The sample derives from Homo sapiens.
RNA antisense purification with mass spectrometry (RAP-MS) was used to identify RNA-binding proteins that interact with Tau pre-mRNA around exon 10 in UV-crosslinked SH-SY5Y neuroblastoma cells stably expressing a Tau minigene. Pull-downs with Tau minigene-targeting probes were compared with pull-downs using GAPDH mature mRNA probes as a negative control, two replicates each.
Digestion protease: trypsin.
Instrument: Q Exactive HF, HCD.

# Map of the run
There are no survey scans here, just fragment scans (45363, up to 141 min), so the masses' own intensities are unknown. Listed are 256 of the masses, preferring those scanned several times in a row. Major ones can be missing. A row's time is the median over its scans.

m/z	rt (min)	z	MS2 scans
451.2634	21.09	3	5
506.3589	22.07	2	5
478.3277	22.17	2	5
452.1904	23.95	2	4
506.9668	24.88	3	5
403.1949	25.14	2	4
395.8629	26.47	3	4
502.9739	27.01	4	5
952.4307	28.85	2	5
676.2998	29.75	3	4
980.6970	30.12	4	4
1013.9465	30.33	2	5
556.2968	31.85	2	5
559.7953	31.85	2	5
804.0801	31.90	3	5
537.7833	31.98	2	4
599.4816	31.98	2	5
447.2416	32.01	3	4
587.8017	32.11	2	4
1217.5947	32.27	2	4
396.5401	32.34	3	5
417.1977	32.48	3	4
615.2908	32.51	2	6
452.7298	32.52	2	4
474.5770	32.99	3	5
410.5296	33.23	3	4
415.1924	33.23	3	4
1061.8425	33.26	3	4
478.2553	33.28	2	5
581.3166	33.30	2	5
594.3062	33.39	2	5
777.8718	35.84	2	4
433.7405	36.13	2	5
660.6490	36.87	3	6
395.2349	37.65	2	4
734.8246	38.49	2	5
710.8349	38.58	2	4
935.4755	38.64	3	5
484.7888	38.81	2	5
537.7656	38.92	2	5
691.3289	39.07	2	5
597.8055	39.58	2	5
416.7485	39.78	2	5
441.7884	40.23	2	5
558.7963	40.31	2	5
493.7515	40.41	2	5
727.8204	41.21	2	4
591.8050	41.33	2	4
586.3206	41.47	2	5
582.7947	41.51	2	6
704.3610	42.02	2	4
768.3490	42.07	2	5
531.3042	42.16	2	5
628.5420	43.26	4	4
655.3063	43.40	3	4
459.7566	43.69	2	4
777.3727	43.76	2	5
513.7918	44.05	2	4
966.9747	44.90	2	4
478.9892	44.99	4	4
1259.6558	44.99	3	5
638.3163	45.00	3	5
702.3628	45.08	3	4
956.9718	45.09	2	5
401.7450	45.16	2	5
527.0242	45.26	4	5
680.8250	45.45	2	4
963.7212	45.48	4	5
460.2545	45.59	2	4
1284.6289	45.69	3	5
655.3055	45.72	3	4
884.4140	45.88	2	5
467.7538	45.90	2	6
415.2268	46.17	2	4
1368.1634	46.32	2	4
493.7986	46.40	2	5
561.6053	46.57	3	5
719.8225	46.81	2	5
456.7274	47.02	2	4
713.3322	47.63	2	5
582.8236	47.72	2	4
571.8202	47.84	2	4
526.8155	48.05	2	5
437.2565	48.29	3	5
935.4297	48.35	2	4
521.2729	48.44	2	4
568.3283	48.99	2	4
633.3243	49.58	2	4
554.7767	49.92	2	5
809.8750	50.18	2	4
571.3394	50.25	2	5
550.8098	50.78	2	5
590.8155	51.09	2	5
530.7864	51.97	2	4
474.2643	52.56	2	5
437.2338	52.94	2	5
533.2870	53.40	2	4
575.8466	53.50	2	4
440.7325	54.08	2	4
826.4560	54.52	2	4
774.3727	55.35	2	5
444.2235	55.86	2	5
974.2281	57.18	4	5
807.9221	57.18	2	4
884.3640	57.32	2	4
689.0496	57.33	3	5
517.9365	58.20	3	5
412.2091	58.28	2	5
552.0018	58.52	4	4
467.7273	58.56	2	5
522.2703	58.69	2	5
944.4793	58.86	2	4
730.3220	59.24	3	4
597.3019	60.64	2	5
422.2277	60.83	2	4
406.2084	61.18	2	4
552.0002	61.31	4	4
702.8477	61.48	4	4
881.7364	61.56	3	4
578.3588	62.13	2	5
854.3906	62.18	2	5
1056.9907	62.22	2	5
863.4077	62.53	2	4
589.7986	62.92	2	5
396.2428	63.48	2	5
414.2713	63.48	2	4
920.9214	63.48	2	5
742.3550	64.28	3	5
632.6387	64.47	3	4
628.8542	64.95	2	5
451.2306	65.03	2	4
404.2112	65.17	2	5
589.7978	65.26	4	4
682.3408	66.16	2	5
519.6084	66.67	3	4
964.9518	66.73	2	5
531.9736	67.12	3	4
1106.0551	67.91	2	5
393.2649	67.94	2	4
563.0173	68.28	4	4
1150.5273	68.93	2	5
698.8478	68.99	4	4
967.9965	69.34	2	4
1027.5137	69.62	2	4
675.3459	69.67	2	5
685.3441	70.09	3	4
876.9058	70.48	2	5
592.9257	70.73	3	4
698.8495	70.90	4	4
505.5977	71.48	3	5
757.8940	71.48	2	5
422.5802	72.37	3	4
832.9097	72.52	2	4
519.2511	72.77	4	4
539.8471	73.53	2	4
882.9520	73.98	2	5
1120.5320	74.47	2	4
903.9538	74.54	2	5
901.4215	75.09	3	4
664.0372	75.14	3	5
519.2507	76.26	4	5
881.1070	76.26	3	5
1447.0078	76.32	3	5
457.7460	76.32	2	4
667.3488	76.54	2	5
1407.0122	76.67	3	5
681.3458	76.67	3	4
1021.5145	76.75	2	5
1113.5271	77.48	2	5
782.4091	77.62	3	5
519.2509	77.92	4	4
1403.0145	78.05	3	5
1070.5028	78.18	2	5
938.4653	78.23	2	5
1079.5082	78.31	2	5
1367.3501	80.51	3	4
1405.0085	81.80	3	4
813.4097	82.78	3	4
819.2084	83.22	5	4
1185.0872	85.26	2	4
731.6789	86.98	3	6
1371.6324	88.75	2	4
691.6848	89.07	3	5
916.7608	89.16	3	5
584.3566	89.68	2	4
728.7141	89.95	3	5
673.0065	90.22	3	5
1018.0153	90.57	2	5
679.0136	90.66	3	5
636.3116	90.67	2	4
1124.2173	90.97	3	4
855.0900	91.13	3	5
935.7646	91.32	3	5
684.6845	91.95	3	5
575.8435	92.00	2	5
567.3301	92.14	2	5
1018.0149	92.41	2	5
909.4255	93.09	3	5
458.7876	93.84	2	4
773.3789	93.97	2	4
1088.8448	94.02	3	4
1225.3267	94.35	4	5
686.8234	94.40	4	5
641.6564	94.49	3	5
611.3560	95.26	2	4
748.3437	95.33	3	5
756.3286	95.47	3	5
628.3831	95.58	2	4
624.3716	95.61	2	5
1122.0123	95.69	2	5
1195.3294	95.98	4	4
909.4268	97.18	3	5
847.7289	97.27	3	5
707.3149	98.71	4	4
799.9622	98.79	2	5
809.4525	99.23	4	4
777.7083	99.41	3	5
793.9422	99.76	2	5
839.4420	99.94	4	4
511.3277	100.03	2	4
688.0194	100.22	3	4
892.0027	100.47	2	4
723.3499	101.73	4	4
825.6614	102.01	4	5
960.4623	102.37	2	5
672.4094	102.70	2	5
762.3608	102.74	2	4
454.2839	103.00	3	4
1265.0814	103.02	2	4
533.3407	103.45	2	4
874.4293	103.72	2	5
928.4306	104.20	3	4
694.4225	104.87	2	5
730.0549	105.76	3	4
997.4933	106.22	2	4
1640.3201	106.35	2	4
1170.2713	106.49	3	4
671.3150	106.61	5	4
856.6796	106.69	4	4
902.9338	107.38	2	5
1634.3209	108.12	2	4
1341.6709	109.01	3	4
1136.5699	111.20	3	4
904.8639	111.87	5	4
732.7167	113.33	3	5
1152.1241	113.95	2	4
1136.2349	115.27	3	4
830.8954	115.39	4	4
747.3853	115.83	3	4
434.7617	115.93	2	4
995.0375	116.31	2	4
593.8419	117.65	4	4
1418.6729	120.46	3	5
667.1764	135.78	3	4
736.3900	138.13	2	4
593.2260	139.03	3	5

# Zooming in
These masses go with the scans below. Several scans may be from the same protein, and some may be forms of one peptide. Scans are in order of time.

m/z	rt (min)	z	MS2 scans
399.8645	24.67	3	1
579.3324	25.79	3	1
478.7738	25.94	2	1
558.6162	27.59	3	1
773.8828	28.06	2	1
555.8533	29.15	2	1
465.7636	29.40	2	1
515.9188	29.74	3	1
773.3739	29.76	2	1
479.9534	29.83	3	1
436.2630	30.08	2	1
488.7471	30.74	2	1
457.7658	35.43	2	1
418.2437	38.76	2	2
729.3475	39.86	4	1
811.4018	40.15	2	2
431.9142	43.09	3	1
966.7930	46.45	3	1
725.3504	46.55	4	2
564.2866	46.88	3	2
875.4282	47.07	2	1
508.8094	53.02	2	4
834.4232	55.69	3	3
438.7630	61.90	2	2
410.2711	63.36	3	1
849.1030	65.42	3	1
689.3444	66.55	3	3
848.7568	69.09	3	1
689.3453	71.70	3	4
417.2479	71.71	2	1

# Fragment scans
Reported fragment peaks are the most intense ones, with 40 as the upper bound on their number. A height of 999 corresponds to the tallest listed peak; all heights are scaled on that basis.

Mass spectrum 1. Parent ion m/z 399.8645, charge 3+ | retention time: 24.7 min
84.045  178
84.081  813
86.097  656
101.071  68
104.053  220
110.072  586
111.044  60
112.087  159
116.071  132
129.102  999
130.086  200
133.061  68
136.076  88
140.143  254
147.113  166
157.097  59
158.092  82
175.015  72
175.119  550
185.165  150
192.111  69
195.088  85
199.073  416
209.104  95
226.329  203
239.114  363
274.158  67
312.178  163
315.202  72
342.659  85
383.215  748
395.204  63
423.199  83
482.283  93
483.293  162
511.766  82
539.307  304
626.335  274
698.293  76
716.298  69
Marked peaks: y1 (175.119), y2 (312.178), y3 (383.215), y3++ (192.111), y4 (482.283), y5 (539.307), y6 (626.335), b2 (239.114), b7 (716.298), y1-NH3 (158.092), b4-H2O (423.199), b7-H2O (698.293), int(GV-CO) (129.102), int(GV) (157.097), int(AH) (209.104), immonium M (104.053), immonium H (110.072), immonium R-NH3 (112.087)
First choice: THTTMSGVAHR (99%)

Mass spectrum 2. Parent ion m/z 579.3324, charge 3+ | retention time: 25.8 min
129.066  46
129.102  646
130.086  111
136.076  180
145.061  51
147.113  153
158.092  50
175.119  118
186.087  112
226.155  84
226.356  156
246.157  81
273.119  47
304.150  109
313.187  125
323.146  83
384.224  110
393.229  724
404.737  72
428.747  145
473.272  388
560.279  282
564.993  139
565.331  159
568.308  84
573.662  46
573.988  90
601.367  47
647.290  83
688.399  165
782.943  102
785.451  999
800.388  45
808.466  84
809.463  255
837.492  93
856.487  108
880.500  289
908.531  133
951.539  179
Marked peaks: y1 (147.113), y5 (473.272), y6 (601.367), y7 (688.399), y8 (785.451), y8++ (393.229), y9 (856.487), y9++ (428.747), y17++ (782.943), b8 (809.463), b9 (880.500), b10 (951.539), y1-H2O (129.102), y1-NH3 (130.086), y8-H2O++ (384.224), prec-NH3+++ (573.662), int(AG) (129.066), int(AGG) (186.087), int(KP) (226.155), int(PSK) (313.187), int(PSKPAS) (568.308)
First choice: K[Carbamyl]PQKVAGGAAPSKPASAK (30%); else KPQK[Carbamyl]VAGGAAPSKPASAK (10%)
Positional isomers that this scan does not fully resolve.

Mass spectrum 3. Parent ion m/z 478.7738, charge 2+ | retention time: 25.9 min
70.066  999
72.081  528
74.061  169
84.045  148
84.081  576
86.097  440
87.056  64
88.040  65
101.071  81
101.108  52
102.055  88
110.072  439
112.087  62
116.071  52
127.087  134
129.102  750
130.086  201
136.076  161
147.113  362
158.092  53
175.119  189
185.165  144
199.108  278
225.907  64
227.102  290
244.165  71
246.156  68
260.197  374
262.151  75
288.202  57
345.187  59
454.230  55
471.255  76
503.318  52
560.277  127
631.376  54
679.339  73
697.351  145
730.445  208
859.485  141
Marked peaks: y1 (147.113), y2 (260.197), y4 (503.318), y5 (631.376), y6 (730.445), y7 (859.485), b2 (227.102), b4 (454.230), b6 (697.351), y1-H2O (129.102), y1-NH3 (130.086), b6-H2O (679.339), a2 (199.108), int(VQKD) (471.255), immonium P (70.066), immonium V (72.081), immonium E-H2O (84.045), immonium K-NH3 (84.081), immonium L/I (86.097), immonium D (88.040), immonium Q (101.071), immonium K (101.108), immonium E (102.055)
First choice: PEVQKDIK (99%)

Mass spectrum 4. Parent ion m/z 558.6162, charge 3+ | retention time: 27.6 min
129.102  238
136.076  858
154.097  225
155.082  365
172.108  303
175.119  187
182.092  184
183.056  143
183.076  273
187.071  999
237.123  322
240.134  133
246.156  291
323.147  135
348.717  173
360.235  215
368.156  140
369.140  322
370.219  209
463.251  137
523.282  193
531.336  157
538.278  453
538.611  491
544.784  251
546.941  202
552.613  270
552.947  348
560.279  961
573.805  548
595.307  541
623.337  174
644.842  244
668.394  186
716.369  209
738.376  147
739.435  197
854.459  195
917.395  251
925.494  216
Marked peaks: y3 (360.235), y4 (531.336), y5 (668.394), y6 (739.435), y6++ (370.219), y7 (854.459), y8 (925.494), y8++ (463.251), y9++ (544.784), y10++ (595.307), y11++ (644.842), y1-H2O (129.102), b2-H2O (182.092), b2-NH3 (183.076), b4-H2O (368.156), b4-NH3 (369.140), b9-H2O (917.395), a2 (172.108), prec-H2O+++ (552.613), int(GE) (187.071), immonium Y (136.076), prec-H2O+++ iso1 (552.947)
First choice: QAGEVTYADAHK[Carbamyl]GRK (90%)

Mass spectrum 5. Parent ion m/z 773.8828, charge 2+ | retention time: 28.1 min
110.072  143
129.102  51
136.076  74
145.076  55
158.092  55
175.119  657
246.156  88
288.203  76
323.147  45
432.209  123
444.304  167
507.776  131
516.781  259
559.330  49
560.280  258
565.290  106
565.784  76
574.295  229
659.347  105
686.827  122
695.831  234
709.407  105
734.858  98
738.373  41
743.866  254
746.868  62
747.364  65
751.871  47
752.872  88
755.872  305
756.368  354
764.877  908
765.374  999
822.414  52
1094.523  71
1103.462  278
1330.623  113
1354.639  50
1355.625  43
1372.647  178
Marked peaks: y1 (175.119), y3 (444.304), y4 (559.330), y8++ (516.781), y9++ (574.295), b10 (1103.462), b12 (1372.647), b12++ (686.827), y1-NH3 (158.092), y8-H2O++ (507.776), y9-H2O++ (565.290), y9-NH3++ (565.784), b12-H2O (1354.639), b12-NH3 (1355.625), prec-H2O++ (764.877), prec-NH3++ (765.374)
First choice: NVADDTRSEDLRR (90%)

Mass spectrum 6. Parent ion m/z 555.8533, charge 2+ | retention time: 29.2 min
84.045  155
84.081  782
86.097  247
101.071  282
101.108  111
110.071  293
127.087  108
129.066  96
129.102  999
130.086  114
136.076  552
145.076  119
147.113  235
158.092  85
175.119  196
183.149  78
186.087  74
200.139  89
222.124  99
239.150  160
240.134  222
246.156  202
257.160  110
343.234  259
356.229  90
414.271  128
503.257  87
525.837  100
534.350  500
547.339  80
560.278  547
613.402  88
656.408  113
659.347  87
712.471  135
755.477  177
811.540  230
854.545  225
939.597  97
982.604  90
Marked peaks: y1 (147.113), y3 (343.234), y4 (414.271), y6 (656.408), y7 (755.477), y8 (854.545), y9 (982.604), b2 (257.160), b3 (356.229), y1-H2O (129.102), y1-NH3 (130.086), b2-H2O (239.150), b2-NH3 (240.134), a1 (101.108), prec-NH3++ (547.339), immonium Q-NH3 (84.045), immonium K-NH3 (84.081), immonium Q (101.071)
First choice: KQVVAK[Carbamyl]APVK (85%)

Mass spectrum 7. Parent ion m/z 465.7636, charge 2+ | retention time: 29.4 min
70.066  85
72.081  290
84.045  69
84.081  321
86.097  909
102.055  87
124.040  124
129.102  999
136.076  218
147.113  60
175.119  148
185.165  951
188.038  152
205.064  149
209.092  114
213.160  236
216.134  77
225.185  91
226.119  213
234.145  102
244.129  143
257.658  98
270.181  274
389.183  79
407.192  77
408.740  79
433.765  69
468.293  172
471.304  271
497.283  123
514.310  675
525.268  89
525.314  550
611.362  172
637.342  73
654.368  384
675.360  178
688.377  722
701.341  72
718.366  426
Marked peaks: y1 (175.119), y4 (514.310), y4++ (257.658), y6 (718.366), b2 (213.160), b3 (270.181), y4-NH3 (497.283), y6-CH4SO (654.368), y6-NH3 (701.341), a2 (185.165), prec-CH4SO++ (433.765), int(GM[Oxidation]) (205.064), immonium P (70.066), immonium V (72.081), immonium L/I (86.097)
First choice: LVGM[Oxidation]PAK[Carbamyl]R (90%)

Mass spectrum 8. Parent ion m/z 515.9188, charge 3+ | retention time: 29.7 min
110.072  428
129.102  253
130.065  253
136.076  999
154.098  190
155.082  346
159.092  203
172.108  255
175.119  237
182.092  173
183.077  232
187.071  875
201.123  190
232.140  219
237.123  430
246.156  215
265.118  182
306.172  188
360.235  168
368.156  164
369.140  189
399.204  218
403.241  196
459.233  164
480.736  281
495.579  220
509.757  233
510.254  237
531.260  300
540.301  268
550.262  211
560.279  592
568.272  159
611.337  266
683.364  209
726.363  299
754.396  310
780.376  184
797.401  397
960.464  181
Relative to scan 4, the neutral mass is about 128.09 Da lighter. Moved by the same mass, divided by the ion's charge: that scan's y3 to 232.140 (y2 here), y4 to 403.241 (y3 here), y5 to 540.301 (y4 here), y6 to 611.337 (y5 here), y6++ to 306.172 (y5++ here).
Marked peaks: y1 (175.119), y2 (232.140), y3 (403.241), y4 (540.301), y5 (611.337), y5++ (306.172), y6 (726.363), y7 (797.401), y7++ (399.204), y8 (960.464), y8++ (480.736), y9++ (531.260), y7-NH3 (780.376), b2-H2O (182.092), b2-NH3 (183.077), b4-H2O (368.156), b4-NH3 (369.140), b6-H2O (568.272), a2 (172.108), int(GE) (187.071), int(VT) (201.123), int(TY-CO) (237.123), int(TY) (265.118), immonium H (110.072), immonium Y (136.076)
First choice: QAGEVTYADAHK[Carbamyl]GR (90%)

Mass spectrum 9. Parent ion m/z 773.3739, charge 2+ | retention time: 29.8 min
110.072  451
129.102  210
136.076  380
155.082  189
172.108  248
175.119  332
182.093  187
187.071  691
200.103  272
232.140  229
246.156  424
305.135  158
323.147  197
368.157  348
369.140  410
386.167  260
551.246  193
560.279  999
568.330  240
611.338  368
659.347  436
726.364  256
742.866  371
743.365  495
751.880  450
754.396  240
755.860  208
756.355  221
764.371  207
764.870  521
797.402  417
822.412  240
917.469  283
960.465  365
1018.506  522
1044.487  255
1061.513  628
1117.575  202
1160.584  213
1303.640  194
The same neutral mass as scan 8, at another charge and at about the same time. Recurring here: that scan's y1, y2, y5, y6, y7 and y8.
Marked peaks: y1 (175.119), y2 (232.140), y5 (611.338), y6 (726.364), y7 (797.402), y8 (960.465), y9 (1061.513), y10 (1160.584), b2 (200.103), b4 (386.167), y9-NH3 (1044.487), b2-H2O (182.093), b4-H2O (368.157), b4-NH3 (369.140), a2 (172.108), prec-H2O++ (764.371), int(GE) (187.071), immonium H (110.072), immonium Y (136.076)
First choice: QAGEVTYADAHK[Carbamyl]GR (90%)

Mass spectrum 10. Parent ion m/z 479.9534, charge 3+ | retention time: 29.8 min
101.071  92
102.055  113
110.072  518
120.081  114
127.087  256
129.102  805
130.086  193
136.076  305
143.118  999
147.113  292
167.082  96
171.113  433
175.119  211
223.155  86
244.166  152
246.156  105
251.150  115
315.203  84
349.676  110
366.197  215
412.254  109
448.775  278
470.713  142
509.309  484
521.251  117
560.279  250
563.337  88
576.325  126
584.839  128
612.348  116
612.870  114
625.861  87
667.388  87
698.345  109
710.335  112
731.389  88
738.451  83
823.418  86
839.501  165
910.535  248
Marked peaks: y1 (147.113), y3 (315.203), y4 (412.254), y5 (509.309), y7 (738.451), y8 (839.501), y9 (910.535), y11++ (584.839), b2 (171.113), y1-H2O (129.102), y1-NH3 (130.086), y11-NH3++ (576.325), y12-NH3++ (625.861), a2 (143.118)
First choice: AVVSK[Carbamyl]ATTKPPPAK (85%)

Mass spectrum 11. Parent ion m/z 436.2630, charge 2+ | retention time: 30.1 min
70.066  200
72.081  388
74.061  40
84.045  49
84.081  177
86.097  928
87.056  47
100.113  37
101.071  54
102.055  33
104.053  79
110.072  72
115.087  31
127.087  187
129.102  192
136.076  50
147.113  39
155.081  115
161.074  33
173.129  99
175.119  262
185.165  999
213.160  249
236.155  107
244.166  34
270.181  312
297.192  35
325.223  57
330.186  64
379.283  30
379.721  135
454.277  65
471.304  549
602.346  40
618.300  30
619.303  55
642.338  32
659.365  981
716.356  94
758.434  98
Relative to scan 7, this peptide measures about 59.00 Da lighter. Shared peaks include that scan's b2, b3 and y1. Shifted by that mass: scan 7's y6 to 659.365.
Marked peaks: y1 (175.119), y4 (471.304), y4++ (236.155), y5 (602.346), y6 (659.365), y6++ (330.186), y7 (758.434), y7++ (379.721), b2 (213.160), b3 (270.181), y4-NH3 (454.277), y6-NH3 (642.338), a2 (185.165), int(PAK) (297.192), immonium P (70.066), immonium V (72.081), immonium K-NH3 (84.081), immonium L/I (86.097), immonium M (104.053)
First choice: LVGMPAKR (99%)

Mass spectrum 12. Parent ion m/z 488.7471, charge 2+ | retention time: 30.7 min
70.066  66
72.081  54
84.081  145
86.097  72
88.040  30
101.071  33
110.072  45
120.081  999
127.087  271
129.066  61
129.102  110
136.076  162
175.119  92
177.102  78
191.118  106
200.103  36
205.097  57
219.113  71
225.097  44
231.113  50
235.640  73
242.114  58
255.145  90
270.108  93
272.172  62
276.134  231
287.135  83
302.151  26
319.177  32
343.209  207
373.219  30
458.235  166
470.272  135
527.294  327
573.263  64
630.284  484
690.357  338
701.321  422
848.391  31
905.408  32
Marked peaks: y1 (175.119), y3 (373.219), y4 (470.272), y4++ (235.640), y5 (527.294), y6 (690.357), b2 (287.135), b6 (701.321), y5-H2O++ (255.145), b2-NH3 (270.108), a1 (88.040), immonium P (70.066), immonium Y (136.076)
First choice: DK[Carbamyl]YGPPTR (85%); else [Carbamyl]-DKYGPPTR (5%)
Positional isomers that this scan does not fully resolve.

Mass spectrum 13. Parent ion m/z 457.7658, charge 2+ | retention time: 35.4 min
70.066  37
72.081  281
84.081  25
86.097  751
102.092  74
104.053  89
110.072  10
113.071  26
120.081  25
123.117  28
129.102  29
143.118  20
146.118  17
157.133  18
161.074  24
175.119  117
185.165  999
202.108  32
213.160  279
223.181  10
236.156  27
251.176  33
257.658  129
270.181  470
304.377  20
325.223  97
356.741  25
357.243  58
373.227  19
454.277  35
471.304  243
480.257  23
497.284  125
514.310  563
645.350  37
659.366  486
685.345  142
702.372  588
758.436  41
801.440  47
Against scan 7, the neutral mass is about 16.00 Da lighter. The peaks in common include that scan's b2, b3, y1, y4 and y4++. Shifted by that mass: scan 7's y6 to 702.372.
Marked peaks: y1 (175.119), y4 (514.310), y4++ (257.658), y5 (645.350), y6 (702.372), y7 (801.440), b2 (213.160), b3 (270.181), y4-NH3 (497.284), y6-NH3 (685.345), a2 (185.165), immonium P (70.066), immonium V (72.081), immonium L/I (86.097), immonium M (104.053)
First choice: LVGMPAK[Carbamyl]R (90%)

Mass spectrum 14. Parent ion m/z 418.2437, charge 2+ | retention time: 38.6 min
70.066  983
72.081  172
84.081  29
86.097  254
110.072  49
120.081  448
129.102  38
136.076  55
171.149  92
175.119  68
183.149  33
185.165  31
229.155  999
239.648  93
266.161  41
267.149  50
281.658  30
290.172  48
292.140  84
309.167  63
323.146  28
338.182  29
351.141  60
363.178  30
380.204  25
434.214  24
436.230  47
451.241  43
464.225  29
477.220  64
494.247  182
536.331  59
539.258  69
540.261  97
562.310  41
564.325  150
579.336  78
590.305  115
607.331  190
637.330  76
Marked peaks: y2 (229.155), b2 (309.167), b3 (380.204), b4 (494.247), b5 (607.331), b2-NH3 (292.140), b3-NH3 (363.178), b4-NH3 (477.220), b5-NH3 (590.305), a5 (579.336), int(HAN) (323.146), int(HANI) (436.230), immonium P (70.066), immonium L/I (86.097), immonium H (110.072)
First choice: K[Carbamyl]HANIPL (85%)

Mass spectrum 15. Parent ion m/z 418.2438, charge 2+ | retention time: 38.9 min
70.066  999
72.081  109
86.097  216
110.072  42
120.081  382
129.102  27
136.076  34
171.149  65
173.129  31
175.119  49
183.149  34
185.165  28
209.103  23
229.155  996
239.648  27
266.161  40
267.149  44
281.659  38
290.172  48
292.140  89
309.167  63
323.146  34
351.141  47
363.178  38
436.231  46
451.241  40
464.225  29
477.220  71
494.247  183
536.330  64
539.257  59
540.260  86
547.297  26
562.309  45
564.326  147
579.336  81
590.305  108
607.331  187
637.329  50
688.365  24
Same precursor as scan 14 and at about the same time. Recurring here: scan 14's b2, b4, b5 and y2.
Marked peaks: y2 (229.155), b2 (309.167), b4 (494.247), b5 (607.331), b2-NH3 (292.140), b3-NH3 (363.178), b4-NH3 (477.220), b5-NH3 (590.305), a5 (579.336), int(HA) (209.103), int(HAN) (323.146), int(HANI) (436.231), immonium P (70.066), immonium L/I (86.097), immonium H (110.072)
First choice: K[Carbamyl]HANIPL (85%)

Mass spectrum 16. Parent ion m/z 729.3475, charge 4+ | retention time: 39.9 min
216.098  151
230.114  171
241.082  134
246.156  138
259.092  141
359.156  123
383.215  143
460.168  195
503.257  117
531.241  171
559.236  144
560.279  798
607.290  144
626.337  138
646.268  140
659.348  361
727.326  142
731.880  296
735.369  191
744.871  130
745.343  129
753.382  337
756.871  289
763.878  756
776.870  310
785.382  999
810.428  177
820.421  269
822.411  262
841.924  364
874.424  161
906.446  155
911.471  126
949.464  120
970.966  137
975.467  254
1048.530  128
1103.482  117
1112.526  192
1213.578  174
Marked peaks: y3 (383.215), y6 (626.337), y8 (874.424), y9 (975.467), y10 (1112.526), y11 (1213.578), y11++ (607.290), y14++ (756.871), y15++ (785.382), y16++ (841.924), y17++ (906.446), y18++ (970.966), b5 (531.241), b6 (646.268), b7 (745.343), b10 (1103.482), y9-CH4SO (911.471), y10-CH4SO (1048.530), y15-CH4SO++ (753.382), y15-NH3++ (776.870), b7-H2O (727.326), int(TN) (216.098), int(TQ) (230.114), int(EE-H2O) (241.082), int(EE) (259.092), int(TQE) (359.156), int(TNED) (460.168)
First choice: SVTNEDVTQEELGGAK[Carbamyl]THTTM[Oxidation]SGVAHR (80%)

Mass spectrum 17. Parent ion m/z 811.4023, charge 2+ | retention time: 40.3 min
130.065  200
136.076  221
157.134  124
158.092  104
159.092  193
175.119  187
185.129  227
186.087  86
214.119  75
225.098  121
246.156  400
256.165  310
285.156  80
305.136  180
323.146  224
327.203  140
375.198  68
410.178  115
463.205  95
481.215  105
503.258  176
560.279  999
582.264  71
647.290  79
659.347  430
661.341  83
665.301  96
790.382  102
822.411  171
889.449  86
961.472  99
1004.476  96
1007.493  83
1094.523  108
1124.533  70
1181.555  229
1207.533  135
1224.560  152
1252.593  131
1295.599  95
Marked peaks: y1 (175.119), y5 (661.341), y6 (790.382), y7 (889.449), y8 (1004.476), y10 (1224.560), y11 (1295.599), b2 (185.129), b3 (256.165), b4 (327.203), b10 (961.472), y1-NH3 (158.092), y10-NH3 (1207.533), a2 (157.134), int(AAA) (214.119), immonium Y (136.076)
First choice: ALAAAGYDVEK[Carbamyl]NNSR (80%)

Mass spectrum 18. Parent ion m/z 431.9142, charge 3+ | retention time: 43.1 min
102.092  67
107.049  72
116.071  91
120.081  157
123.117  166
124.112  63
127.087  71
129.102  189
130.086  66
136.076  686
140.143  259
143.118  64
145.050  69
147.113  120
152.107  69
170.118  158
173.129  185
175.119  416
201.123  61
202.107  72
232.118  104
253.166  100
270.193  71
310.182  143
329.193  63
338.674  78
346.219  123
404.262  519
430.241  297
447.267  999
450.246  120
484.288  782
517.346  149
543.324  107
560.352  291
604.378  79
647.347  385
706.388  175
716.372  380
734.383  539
Marked peaks: y1 (175.119), y2 (346.219), y3 (447.267), y4 (560.352), b2 (270.193), b4 (484.288), b5 (647.347), b6 (734.383), y2-NH3 (329.193), y3-NH3 (430.241), y4-NH3 (543.324), b2-NH3 (253.166), b2-NH3++ (127.087), b6-H2O (716.372), a6 (706.388), int(SI-CO) (173.129), int(SI) (201.123), immonium Y (136.076)
First choice: IRVDYSITK[Carbamyl]R (90%)

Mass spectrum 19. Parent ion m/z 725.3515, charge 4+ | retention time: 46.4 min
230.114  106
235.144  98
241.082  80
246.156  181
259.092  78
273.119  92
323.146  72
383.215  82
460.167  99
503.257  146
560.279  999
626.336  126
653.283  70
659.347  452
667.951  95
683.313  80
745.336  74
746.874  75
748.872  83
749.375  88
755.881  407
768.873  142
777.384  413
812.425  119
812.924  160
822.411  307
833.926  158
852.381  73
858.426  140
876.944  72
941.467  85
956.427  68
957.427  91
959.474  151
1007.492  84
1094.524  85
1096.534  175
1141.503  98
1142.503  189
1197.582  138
Marked peaks: y3 (383.215), y6 (626.336), y8 (858.426), y9 (959.474), y10 (1096.534), y11 (1197.582), y14++ (748.872), y15++ (777.384), y16++ (833.926), b7 (745.336), y9-H2O (941.467), y15-NH3++ (768.873), b9-H2O (956.427), int(TNED) (460.167), y14++ iso1 (749.375)
First choice: SVTNEDVTQEELGGAK[Carbamyl]THTTMSGVAHR (30%)

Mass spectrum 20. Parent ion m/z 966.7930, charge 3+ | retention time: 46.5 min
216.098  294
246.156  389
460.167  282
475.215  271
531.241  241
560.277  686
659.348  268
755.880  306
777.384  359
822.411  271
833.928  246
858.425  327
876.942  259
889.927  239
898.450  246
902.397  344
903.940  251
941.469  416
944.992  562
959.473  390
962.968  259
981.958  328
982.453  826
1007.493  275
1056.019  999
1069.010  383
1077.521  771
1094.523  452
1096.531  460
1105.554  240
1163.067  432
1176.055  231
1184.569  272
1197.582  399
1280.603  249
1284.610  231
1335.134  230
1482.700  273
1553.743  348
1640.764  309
Marked peaks: y8 (858.425), y9 (959.473), y10 (1096.531), y11 (1197.582), y15++ (777.384), y16++ (833.928), y17++ (898.450), y18++ (962.968), y20++ (1077.521), y22++ (1184.569), b5 (531.241), y9-H2O (941.469), y17-NH3++ (889.927), y20-NH3++ (1069.010), y22-NH3++ (1176.055), int(TNED) (460.167)
First choice: SVTNEDVTQEELGGAK[Carbamyl]THTTMSGVAHR (40%)

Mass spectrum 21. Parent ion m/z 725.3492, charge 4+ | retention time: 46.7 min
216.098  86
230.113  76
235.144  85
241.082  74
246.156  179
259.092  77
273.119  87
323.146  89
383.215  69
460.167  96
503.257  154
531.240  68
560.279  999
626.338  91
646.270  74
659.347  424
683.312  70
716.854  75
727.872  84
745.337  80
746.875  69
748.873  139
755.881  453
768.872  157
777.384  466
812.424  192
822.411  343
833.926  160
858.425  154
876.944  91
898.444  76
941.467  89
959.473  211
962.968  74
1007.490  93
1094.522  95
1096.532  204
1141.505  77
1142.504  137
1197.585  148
Marked peaks: y3 (383.215), y6 (626.338), y8 (858.425), y9 (959.473), y10 (1096.532), y11 (1197.585), y14++ (748.873), y15++ (777.384), y16++ (833.926), y17++ (898.444), y18++ (962.968), b5 (531.240), b6 (646.270), b7 (745.337), y9-H2O (941.467), y15-NH3++ (768.872), int(TNED) (460.167)
First choice: SVTNEDVTQEELGGAK[Carbamyl]THTTMSGVAHR (85%)

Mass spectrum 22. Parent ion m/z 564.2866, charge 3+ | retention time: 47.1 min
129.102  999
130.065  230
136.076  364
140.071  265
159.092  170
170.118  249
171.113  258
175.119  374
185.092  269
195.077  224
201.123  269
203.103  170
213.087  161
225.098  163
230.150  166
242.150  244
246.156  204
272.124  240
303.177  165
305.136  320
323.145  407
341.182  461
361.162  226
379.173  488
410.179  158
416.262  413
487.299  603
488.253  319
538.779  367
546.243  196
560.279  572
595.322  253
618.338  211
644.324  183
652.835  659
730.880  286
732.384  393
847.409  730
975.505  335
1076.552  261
Marked peaks: y1 (175.119), y2 (303.177), y3 (416.262), y4 (487.299), y5 (618.338), y6 (732.384), y7 (847.409), y8 (975.505), y8++ (488.253), y9 (1076.552), y9++ (538.779), y10++ (595.322), y11++ (652.835), y13++ (730.880), y11-NH3++ (644.324), b2-H2O (213.087), a2 (203.103), int(TK) (230.150), int(LQ) (242.150), int(GVD) (272.124)
First choice: ETGVDLTKDNMALQR (99%)

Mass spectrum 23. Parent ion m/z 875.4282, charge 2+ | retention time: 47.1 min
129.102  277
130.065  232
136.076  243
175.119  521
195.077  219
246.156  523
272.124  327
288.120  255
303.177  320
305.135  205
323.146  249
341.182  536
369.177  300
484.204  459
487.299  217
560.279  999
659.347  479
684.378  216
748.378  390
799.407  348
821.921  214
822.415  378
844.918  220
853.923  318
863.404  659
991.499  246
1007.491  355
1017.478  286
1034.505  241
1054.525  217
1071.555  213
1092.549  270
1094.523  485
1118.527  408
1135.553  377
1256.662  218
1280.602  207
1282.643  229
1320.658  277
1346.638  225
Against scan 22, this peptide measures about 59.00 Da heavier. Shared peaks include that scan's y1, y2 and y4. Shifted by that mass: scan 22's y8 to 1034.505, y9 to 1135.553.
Marked peaks: y1 (175.119), y2 (303.177), y4 (487.299), y6 (748.378), y7 (863.404), y8 (1034.505), y9 (1135.553), b3 (288.120), y6-CH4SO (684.378), y7-CH4SO (799.407), y8-NH3 (1017.478), y9-CH4SO (1071.555), y9-NH3 (1118.527), y11-NH3 (1346.638), b4-H2O (369.177), b5-H2O (484.204), int(GVD) (272.124)
First choice: ETGVDLTK[Carbamyl]DNM[Oxidation]ALQR (90%)

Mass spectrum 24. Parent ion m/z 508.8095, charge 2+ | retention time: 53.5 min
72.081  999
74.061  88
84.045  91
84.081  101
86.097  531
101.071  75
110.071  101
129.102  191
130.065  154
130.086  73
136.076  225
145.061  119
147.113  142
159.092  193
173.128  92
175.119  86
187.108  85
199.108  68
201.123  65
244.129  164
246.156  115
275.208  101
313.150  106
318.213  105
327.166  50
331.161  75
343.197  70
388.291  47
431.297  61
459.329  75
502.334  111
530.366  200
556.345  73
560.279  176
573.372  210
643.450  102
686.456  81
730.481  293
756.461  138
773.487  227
Marked peaks: y1 (147.113), y2 (318.213), y3 (431.297), y4 (502.334), y5 (573.372), y6 (686.456), y7 (773.487), b2 (145.061), b3 (244.129), b4 (331.161), y1-H2O (129.102), y1-NH3 (130.086), y5-NH3 (556.345), y7-NH3 (756.461), b4-H2O (313.150), int(SL-CO) (173.128), int(VS) (187.108), int(SL) (201.123), int(SLAA) (343.197), immonium V (72.081), immonium K-NH3 (84.081), immonium L/I (86.097)
First choice: SGVSLAALK[Carbamyl]K (85%)

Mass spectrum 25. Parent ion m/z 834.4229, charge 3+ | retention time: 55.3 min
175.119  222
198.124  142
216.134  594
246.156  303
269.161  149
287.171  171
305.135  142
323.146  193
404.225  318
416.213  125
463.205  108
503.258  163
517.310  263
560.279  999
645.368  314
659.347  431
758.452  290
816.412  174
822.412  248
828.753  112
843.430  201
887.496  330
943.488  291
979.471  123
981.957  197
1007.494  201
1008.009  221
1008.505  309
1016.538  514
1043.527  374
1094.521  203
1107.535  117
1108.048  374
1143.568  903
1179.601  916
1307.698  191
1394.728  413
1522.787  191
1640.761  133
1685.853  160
Marked peaks: y1 (175.119), y4 (404.225), y5 (517.310), y6 (645.368), y7 (758.452), y8 (887.496), y9 (1016.538), y10 (1179.601), y11 (1307.698), y12 (1394.728), y13 (1522.787), y14 (1685.853), y14++ (843.430), y16++ (943.488), y17++ (1008.009), y18++ (1043.527), y19++ (1108.048), y20++ (1143.568), b2 (216.134), b3 (287.171), b4 (416.213), b8 (816.412), b9 (979.471), b10 (1107.535), b2-H2O (198.124), b3-H2O (269.161), prec-NH3+++ (828.753), y17++ iso1 (1008.505)
First choice: SKAEAESLYQSKYEELQITAGR (99%)

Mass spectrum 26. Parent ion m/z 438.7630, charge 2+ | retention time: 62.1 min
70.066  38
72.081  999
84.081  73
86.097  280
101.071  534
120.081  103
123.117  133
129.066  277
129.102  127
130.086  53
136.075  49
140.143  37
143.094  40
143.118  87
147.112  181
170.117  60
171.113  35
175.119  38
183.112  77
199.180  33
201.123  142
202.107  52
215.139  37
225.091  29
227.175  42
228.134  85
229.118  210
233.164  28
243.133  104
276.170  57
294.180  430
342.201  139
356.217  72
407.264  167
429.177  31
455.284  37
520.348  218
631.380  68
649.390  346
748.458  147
Marked peaks: y1 (147.112), y2 (294.180), y3 (407.264), y4 (520.348), y5 (649.390), y6 (748.458), b2 (129.066), b3 (228.134), y1-H2O (129.102), y1-NH3 (130.086), y2-H2O (276.170), y5-H2O (631.380), a2 (101.071), int(AV-CO) (143.118), int(AV) (171.113), int(II-CO) (199.180), int(VE-CO) (201.123), int(EI-CO) (215.139), int(II) (227.175), int(VE) (229.118), int(EI) (243.133), int(VEI) (342.201), int(EII) (356.217), int(VEII) (455.284), immonium V (72.081), immonium K-NH3 (84.081), immonium L/I (86.097), immonium F (120.081)
First choice: GAVEIIFK (99%)

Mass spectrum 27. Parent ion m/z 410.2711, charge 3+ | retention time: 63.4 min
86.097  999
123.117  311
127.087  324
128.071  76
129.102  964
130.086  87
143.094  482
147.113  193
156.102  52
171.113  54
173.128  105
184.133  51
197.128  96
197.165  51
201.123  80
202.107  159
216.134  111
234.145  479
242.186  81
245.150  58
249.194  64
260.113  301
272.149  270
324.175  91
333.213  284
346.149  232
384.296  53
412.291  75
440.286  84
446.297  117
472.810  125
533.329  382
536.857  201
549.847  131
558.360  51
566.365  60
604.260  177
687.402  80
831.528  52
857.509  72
Marked peaks: y1 (147.113), y2 (234.145), y3 (333.213), y4 (446.297), y5 (533.329), y10++ (558.360), b2 (242.186), b4 (412.291), y1-H2O (129.102), y1-NH3 (130.086), y2-H2O (216.134), y6-NH3 (687.402), y8-NH3 (857.509), y10-NH3++ (549.847), b8-NH3++ (440.286), a4 (384.296), int(LG) (171.113), int(SL-CO) (173.128), int(SL) (201.123), immonium L/I (86.097)
First choice: IKLGLK[Carbamyl]SLVSK (60%); else IKLGIK[Carbamyl]SLVSK (20%); else IK[Carbamyl]LGLKSLVSK (5%)

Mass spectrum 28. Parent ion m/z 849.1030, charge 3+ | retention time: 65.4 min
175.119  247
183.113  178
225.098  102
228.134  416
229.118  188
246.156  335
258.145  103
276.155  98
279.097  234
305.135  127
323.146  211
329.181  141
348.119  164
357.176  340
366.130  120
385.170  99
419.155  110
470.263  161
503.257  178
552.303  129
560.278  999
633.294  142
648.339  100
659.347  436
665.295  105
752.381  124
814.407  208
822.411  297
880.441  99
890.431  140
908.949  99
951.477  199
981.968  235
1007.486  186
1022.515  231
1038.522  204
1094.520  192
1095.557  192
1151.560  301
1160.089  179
Marked peaks: y2 (276.155), y4 (552.303), y6 (752.381), y7 (880.441), y8 (951.477), y9 (1022.515), y10 (1151.560), y18++ (1038.522), b3 (228.134), b4 (357.176), b5 (470.263), b12++ (648.339), y2-H2O (258.145), a4 (329.181)
First choice: GAVEIIFKGHENVEAAQAEYIEK (99%)

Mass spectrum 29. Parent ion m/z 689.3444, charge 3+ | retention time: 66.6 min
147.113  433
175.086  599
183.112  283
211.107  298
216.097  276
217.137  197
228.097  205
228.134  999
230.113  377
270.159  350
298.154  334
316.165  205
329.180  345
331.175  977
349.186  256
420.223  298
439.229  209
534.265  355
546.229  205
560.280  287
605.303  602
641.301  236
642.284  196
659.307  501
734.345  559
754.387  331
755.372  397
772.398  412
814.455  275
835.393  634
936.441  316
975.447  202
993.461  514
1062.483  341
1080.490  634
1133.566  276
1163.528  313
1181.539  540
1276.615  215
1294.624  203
Marked peaks: no assignments
First choice: unknown

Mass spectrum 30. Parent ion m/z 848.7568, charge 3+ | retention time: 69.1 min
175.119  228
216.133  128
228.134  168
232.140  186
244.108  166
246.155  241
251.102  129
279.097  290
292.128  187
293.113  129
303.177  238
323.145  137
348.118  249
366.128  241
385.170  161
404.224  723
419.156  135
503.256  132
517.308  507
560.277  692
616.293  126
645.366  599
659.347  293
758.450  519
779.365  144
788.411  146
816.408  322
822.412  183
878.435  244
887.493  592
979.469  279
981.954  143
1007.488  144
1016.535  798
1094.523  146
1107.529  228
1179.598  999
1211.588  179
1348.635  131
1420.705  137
Marked peaks: no assignments
First choice: no peptide assigned

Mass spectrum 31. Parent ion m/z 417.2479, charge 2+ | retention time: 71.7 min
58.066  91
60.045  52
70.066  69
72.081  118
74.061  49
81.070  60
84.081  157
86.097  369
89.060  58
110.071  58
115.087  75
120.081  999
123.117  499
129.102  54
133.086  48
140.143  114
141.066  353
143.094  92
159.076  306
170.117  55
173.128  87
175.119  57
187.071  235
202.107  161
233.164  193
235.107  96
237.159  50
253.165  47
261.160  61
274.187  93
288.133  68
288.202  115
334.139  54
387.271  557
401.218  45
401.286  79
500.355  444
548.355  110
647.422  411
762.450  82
Marked peaks: y1 (175.119), y2 (288.202), y3 (401.286), y4 (500.355), y5 (647.422), b2 (187.071), b3 (334.139), a2 (159.076), immonium V (72.081), immonium L/I (86.097), immonium F (120.081)
First choice: EGFVILR (95%)

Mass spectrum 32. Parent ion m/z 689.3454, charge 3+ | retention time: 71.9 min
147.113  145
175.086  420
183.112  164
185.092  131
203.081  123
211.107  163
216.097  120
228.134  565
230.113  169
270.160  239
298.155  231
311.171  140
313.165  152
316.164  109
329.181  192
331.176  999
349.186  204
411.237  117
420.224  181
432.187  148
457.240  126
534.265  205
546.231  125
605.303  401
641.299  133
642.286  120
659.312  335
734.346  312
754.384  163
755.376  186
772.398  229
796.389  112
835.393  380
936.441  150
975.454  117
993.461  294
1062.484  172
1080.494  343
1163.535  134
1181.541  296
Marked peaks: no assignments
First choice: unassigned

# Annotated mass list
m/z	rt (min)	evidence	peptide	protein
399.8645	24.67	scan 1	THTTMSGVAHR	PCCB
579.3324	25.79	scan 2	K[Carbamyl]PQKVAGGAAPSKPASAK (only a guess)	NOLC1, if the peptide is right
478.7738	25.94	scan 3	PEVQKDIK	HSPA9
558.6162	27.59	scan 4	QAGEVTYADAHK[Carbamyl]GRK	SRSF4
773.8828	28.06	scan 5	NVADDTRSEDLRR	SRSF10
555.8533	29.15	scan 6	KQVVAK[Carbamyl]APVK	NOLC1
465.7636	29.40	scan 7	LVGM[Oxidation]PAK[Carbamyl]R	HSPA9
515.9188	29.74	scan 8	QAGEVTYADAHK[Carbamyl]GR	SRSF4
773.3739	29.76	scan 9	QAGEVTYADAHK[Carbamyl]GR	SRSF4
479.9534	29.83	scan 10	AVVSK[Carbamyl]ATTKPPPAK	NOLC1
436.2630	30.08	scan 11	LVGMPAKR	HSPA9
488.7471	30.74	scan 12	DK[Carbamyl]YGPPTR (site uncertain)	SRSF4
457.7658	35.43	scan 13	LVGMPAK[Carbamyl]R	HSPA9
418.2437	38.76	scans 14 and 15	K[Carbamyl]HANIPL	PCCB
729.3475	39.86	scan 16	SVTNEDVTQEELGGAK[Carbamyl]THTTM[Oxidation]SGVAHR (uncertain)	PCCB, if the peptide is right
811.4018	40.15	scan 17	ALAAAGYDVEK[Carbamyl]NNSR (uncertain)	H1-4 (or a close relative), if the peptide is right
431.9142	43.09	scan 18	IRVDYSITK[Carbamyl]R	TRA2A
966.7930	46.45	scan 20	SVTNEDVTQEELGGAK[Carbamyl]THTTMSGVAHR (only a guess)	PCCB, if the peptide is right
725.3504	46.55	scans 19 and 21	SVTNEDVTQEELGGAK[Carbamyl]THTTMSGVAHR	PCCB
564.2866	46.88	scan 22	ETGVDLTKDNMALQR	HSPA9
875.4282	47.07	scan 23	ETGVDLTK[Carbamyl]DNM[Oxidation]ALQR	HSPA9
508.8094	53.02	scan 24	SGVSLAALK[Carbamyl]K	H1-4 (or a close relative)
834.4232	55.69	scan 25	SKAEAESLYQSKYEELQITAGR	KRT1 (or a close relative), a contaminant
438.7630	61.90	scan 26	GAVEIIFK	PCCB
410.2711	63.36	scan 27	IKLGLK[Carbamyl]SLVSK (site uncertain)	H1-4 (or a close relative)
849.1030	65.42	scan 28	GAVEIIFKGHENVEAAQAEYIEK	PCCB
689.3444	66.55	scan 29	not assigned	-
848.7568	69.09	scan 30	not assigned	-
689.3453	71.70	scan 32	not assigned	-
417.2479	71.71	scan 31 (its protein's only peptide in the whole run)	EGFVILR	PSMD2 (rests on one peptide)

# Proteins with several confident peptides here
- Scans 1, 14, 15, 21, 26 and 28: 5 peptides of Propionyl-CoA carboxylase beta chain, mitochondrial (PCCB, P05166). These scans cover residues 233-259, 467-489 and 533-539 of its 539 residues. Scans 16, 19 and 20 may belong here too.
- Scans 3, 7, 11, 13, 22 and 23: 3 peptides of Stress-70 protein, mitochondrial (HSPA9, P38646). These scans cover residues 100-107, 131-138 and 293-307 of its 679 residues.
- Scans 4, 8, 9 and 12: 3 peptides of Serine/arginine-rich splicing factor 4 (SRSF4, Q08170). These scans cover residues 94-101 and 126-140 of its 494 residues.
- Scans 6 and 10: 2 peptides of Nucleolar and coiled-body phosphoprotein 1 (NOLC1, Q14978). These scans cover residues 246-255 and 343-356 of its 699 residues. Scan 2 may belong here too.
- Scans 24 and 27: 2 peptides of Histone H1.4 (H1-4, P10412). These scans cover residues 55-64 and 80-90 of its 219 residues. Each could also come from a close relative. Scan 17 may belong here too.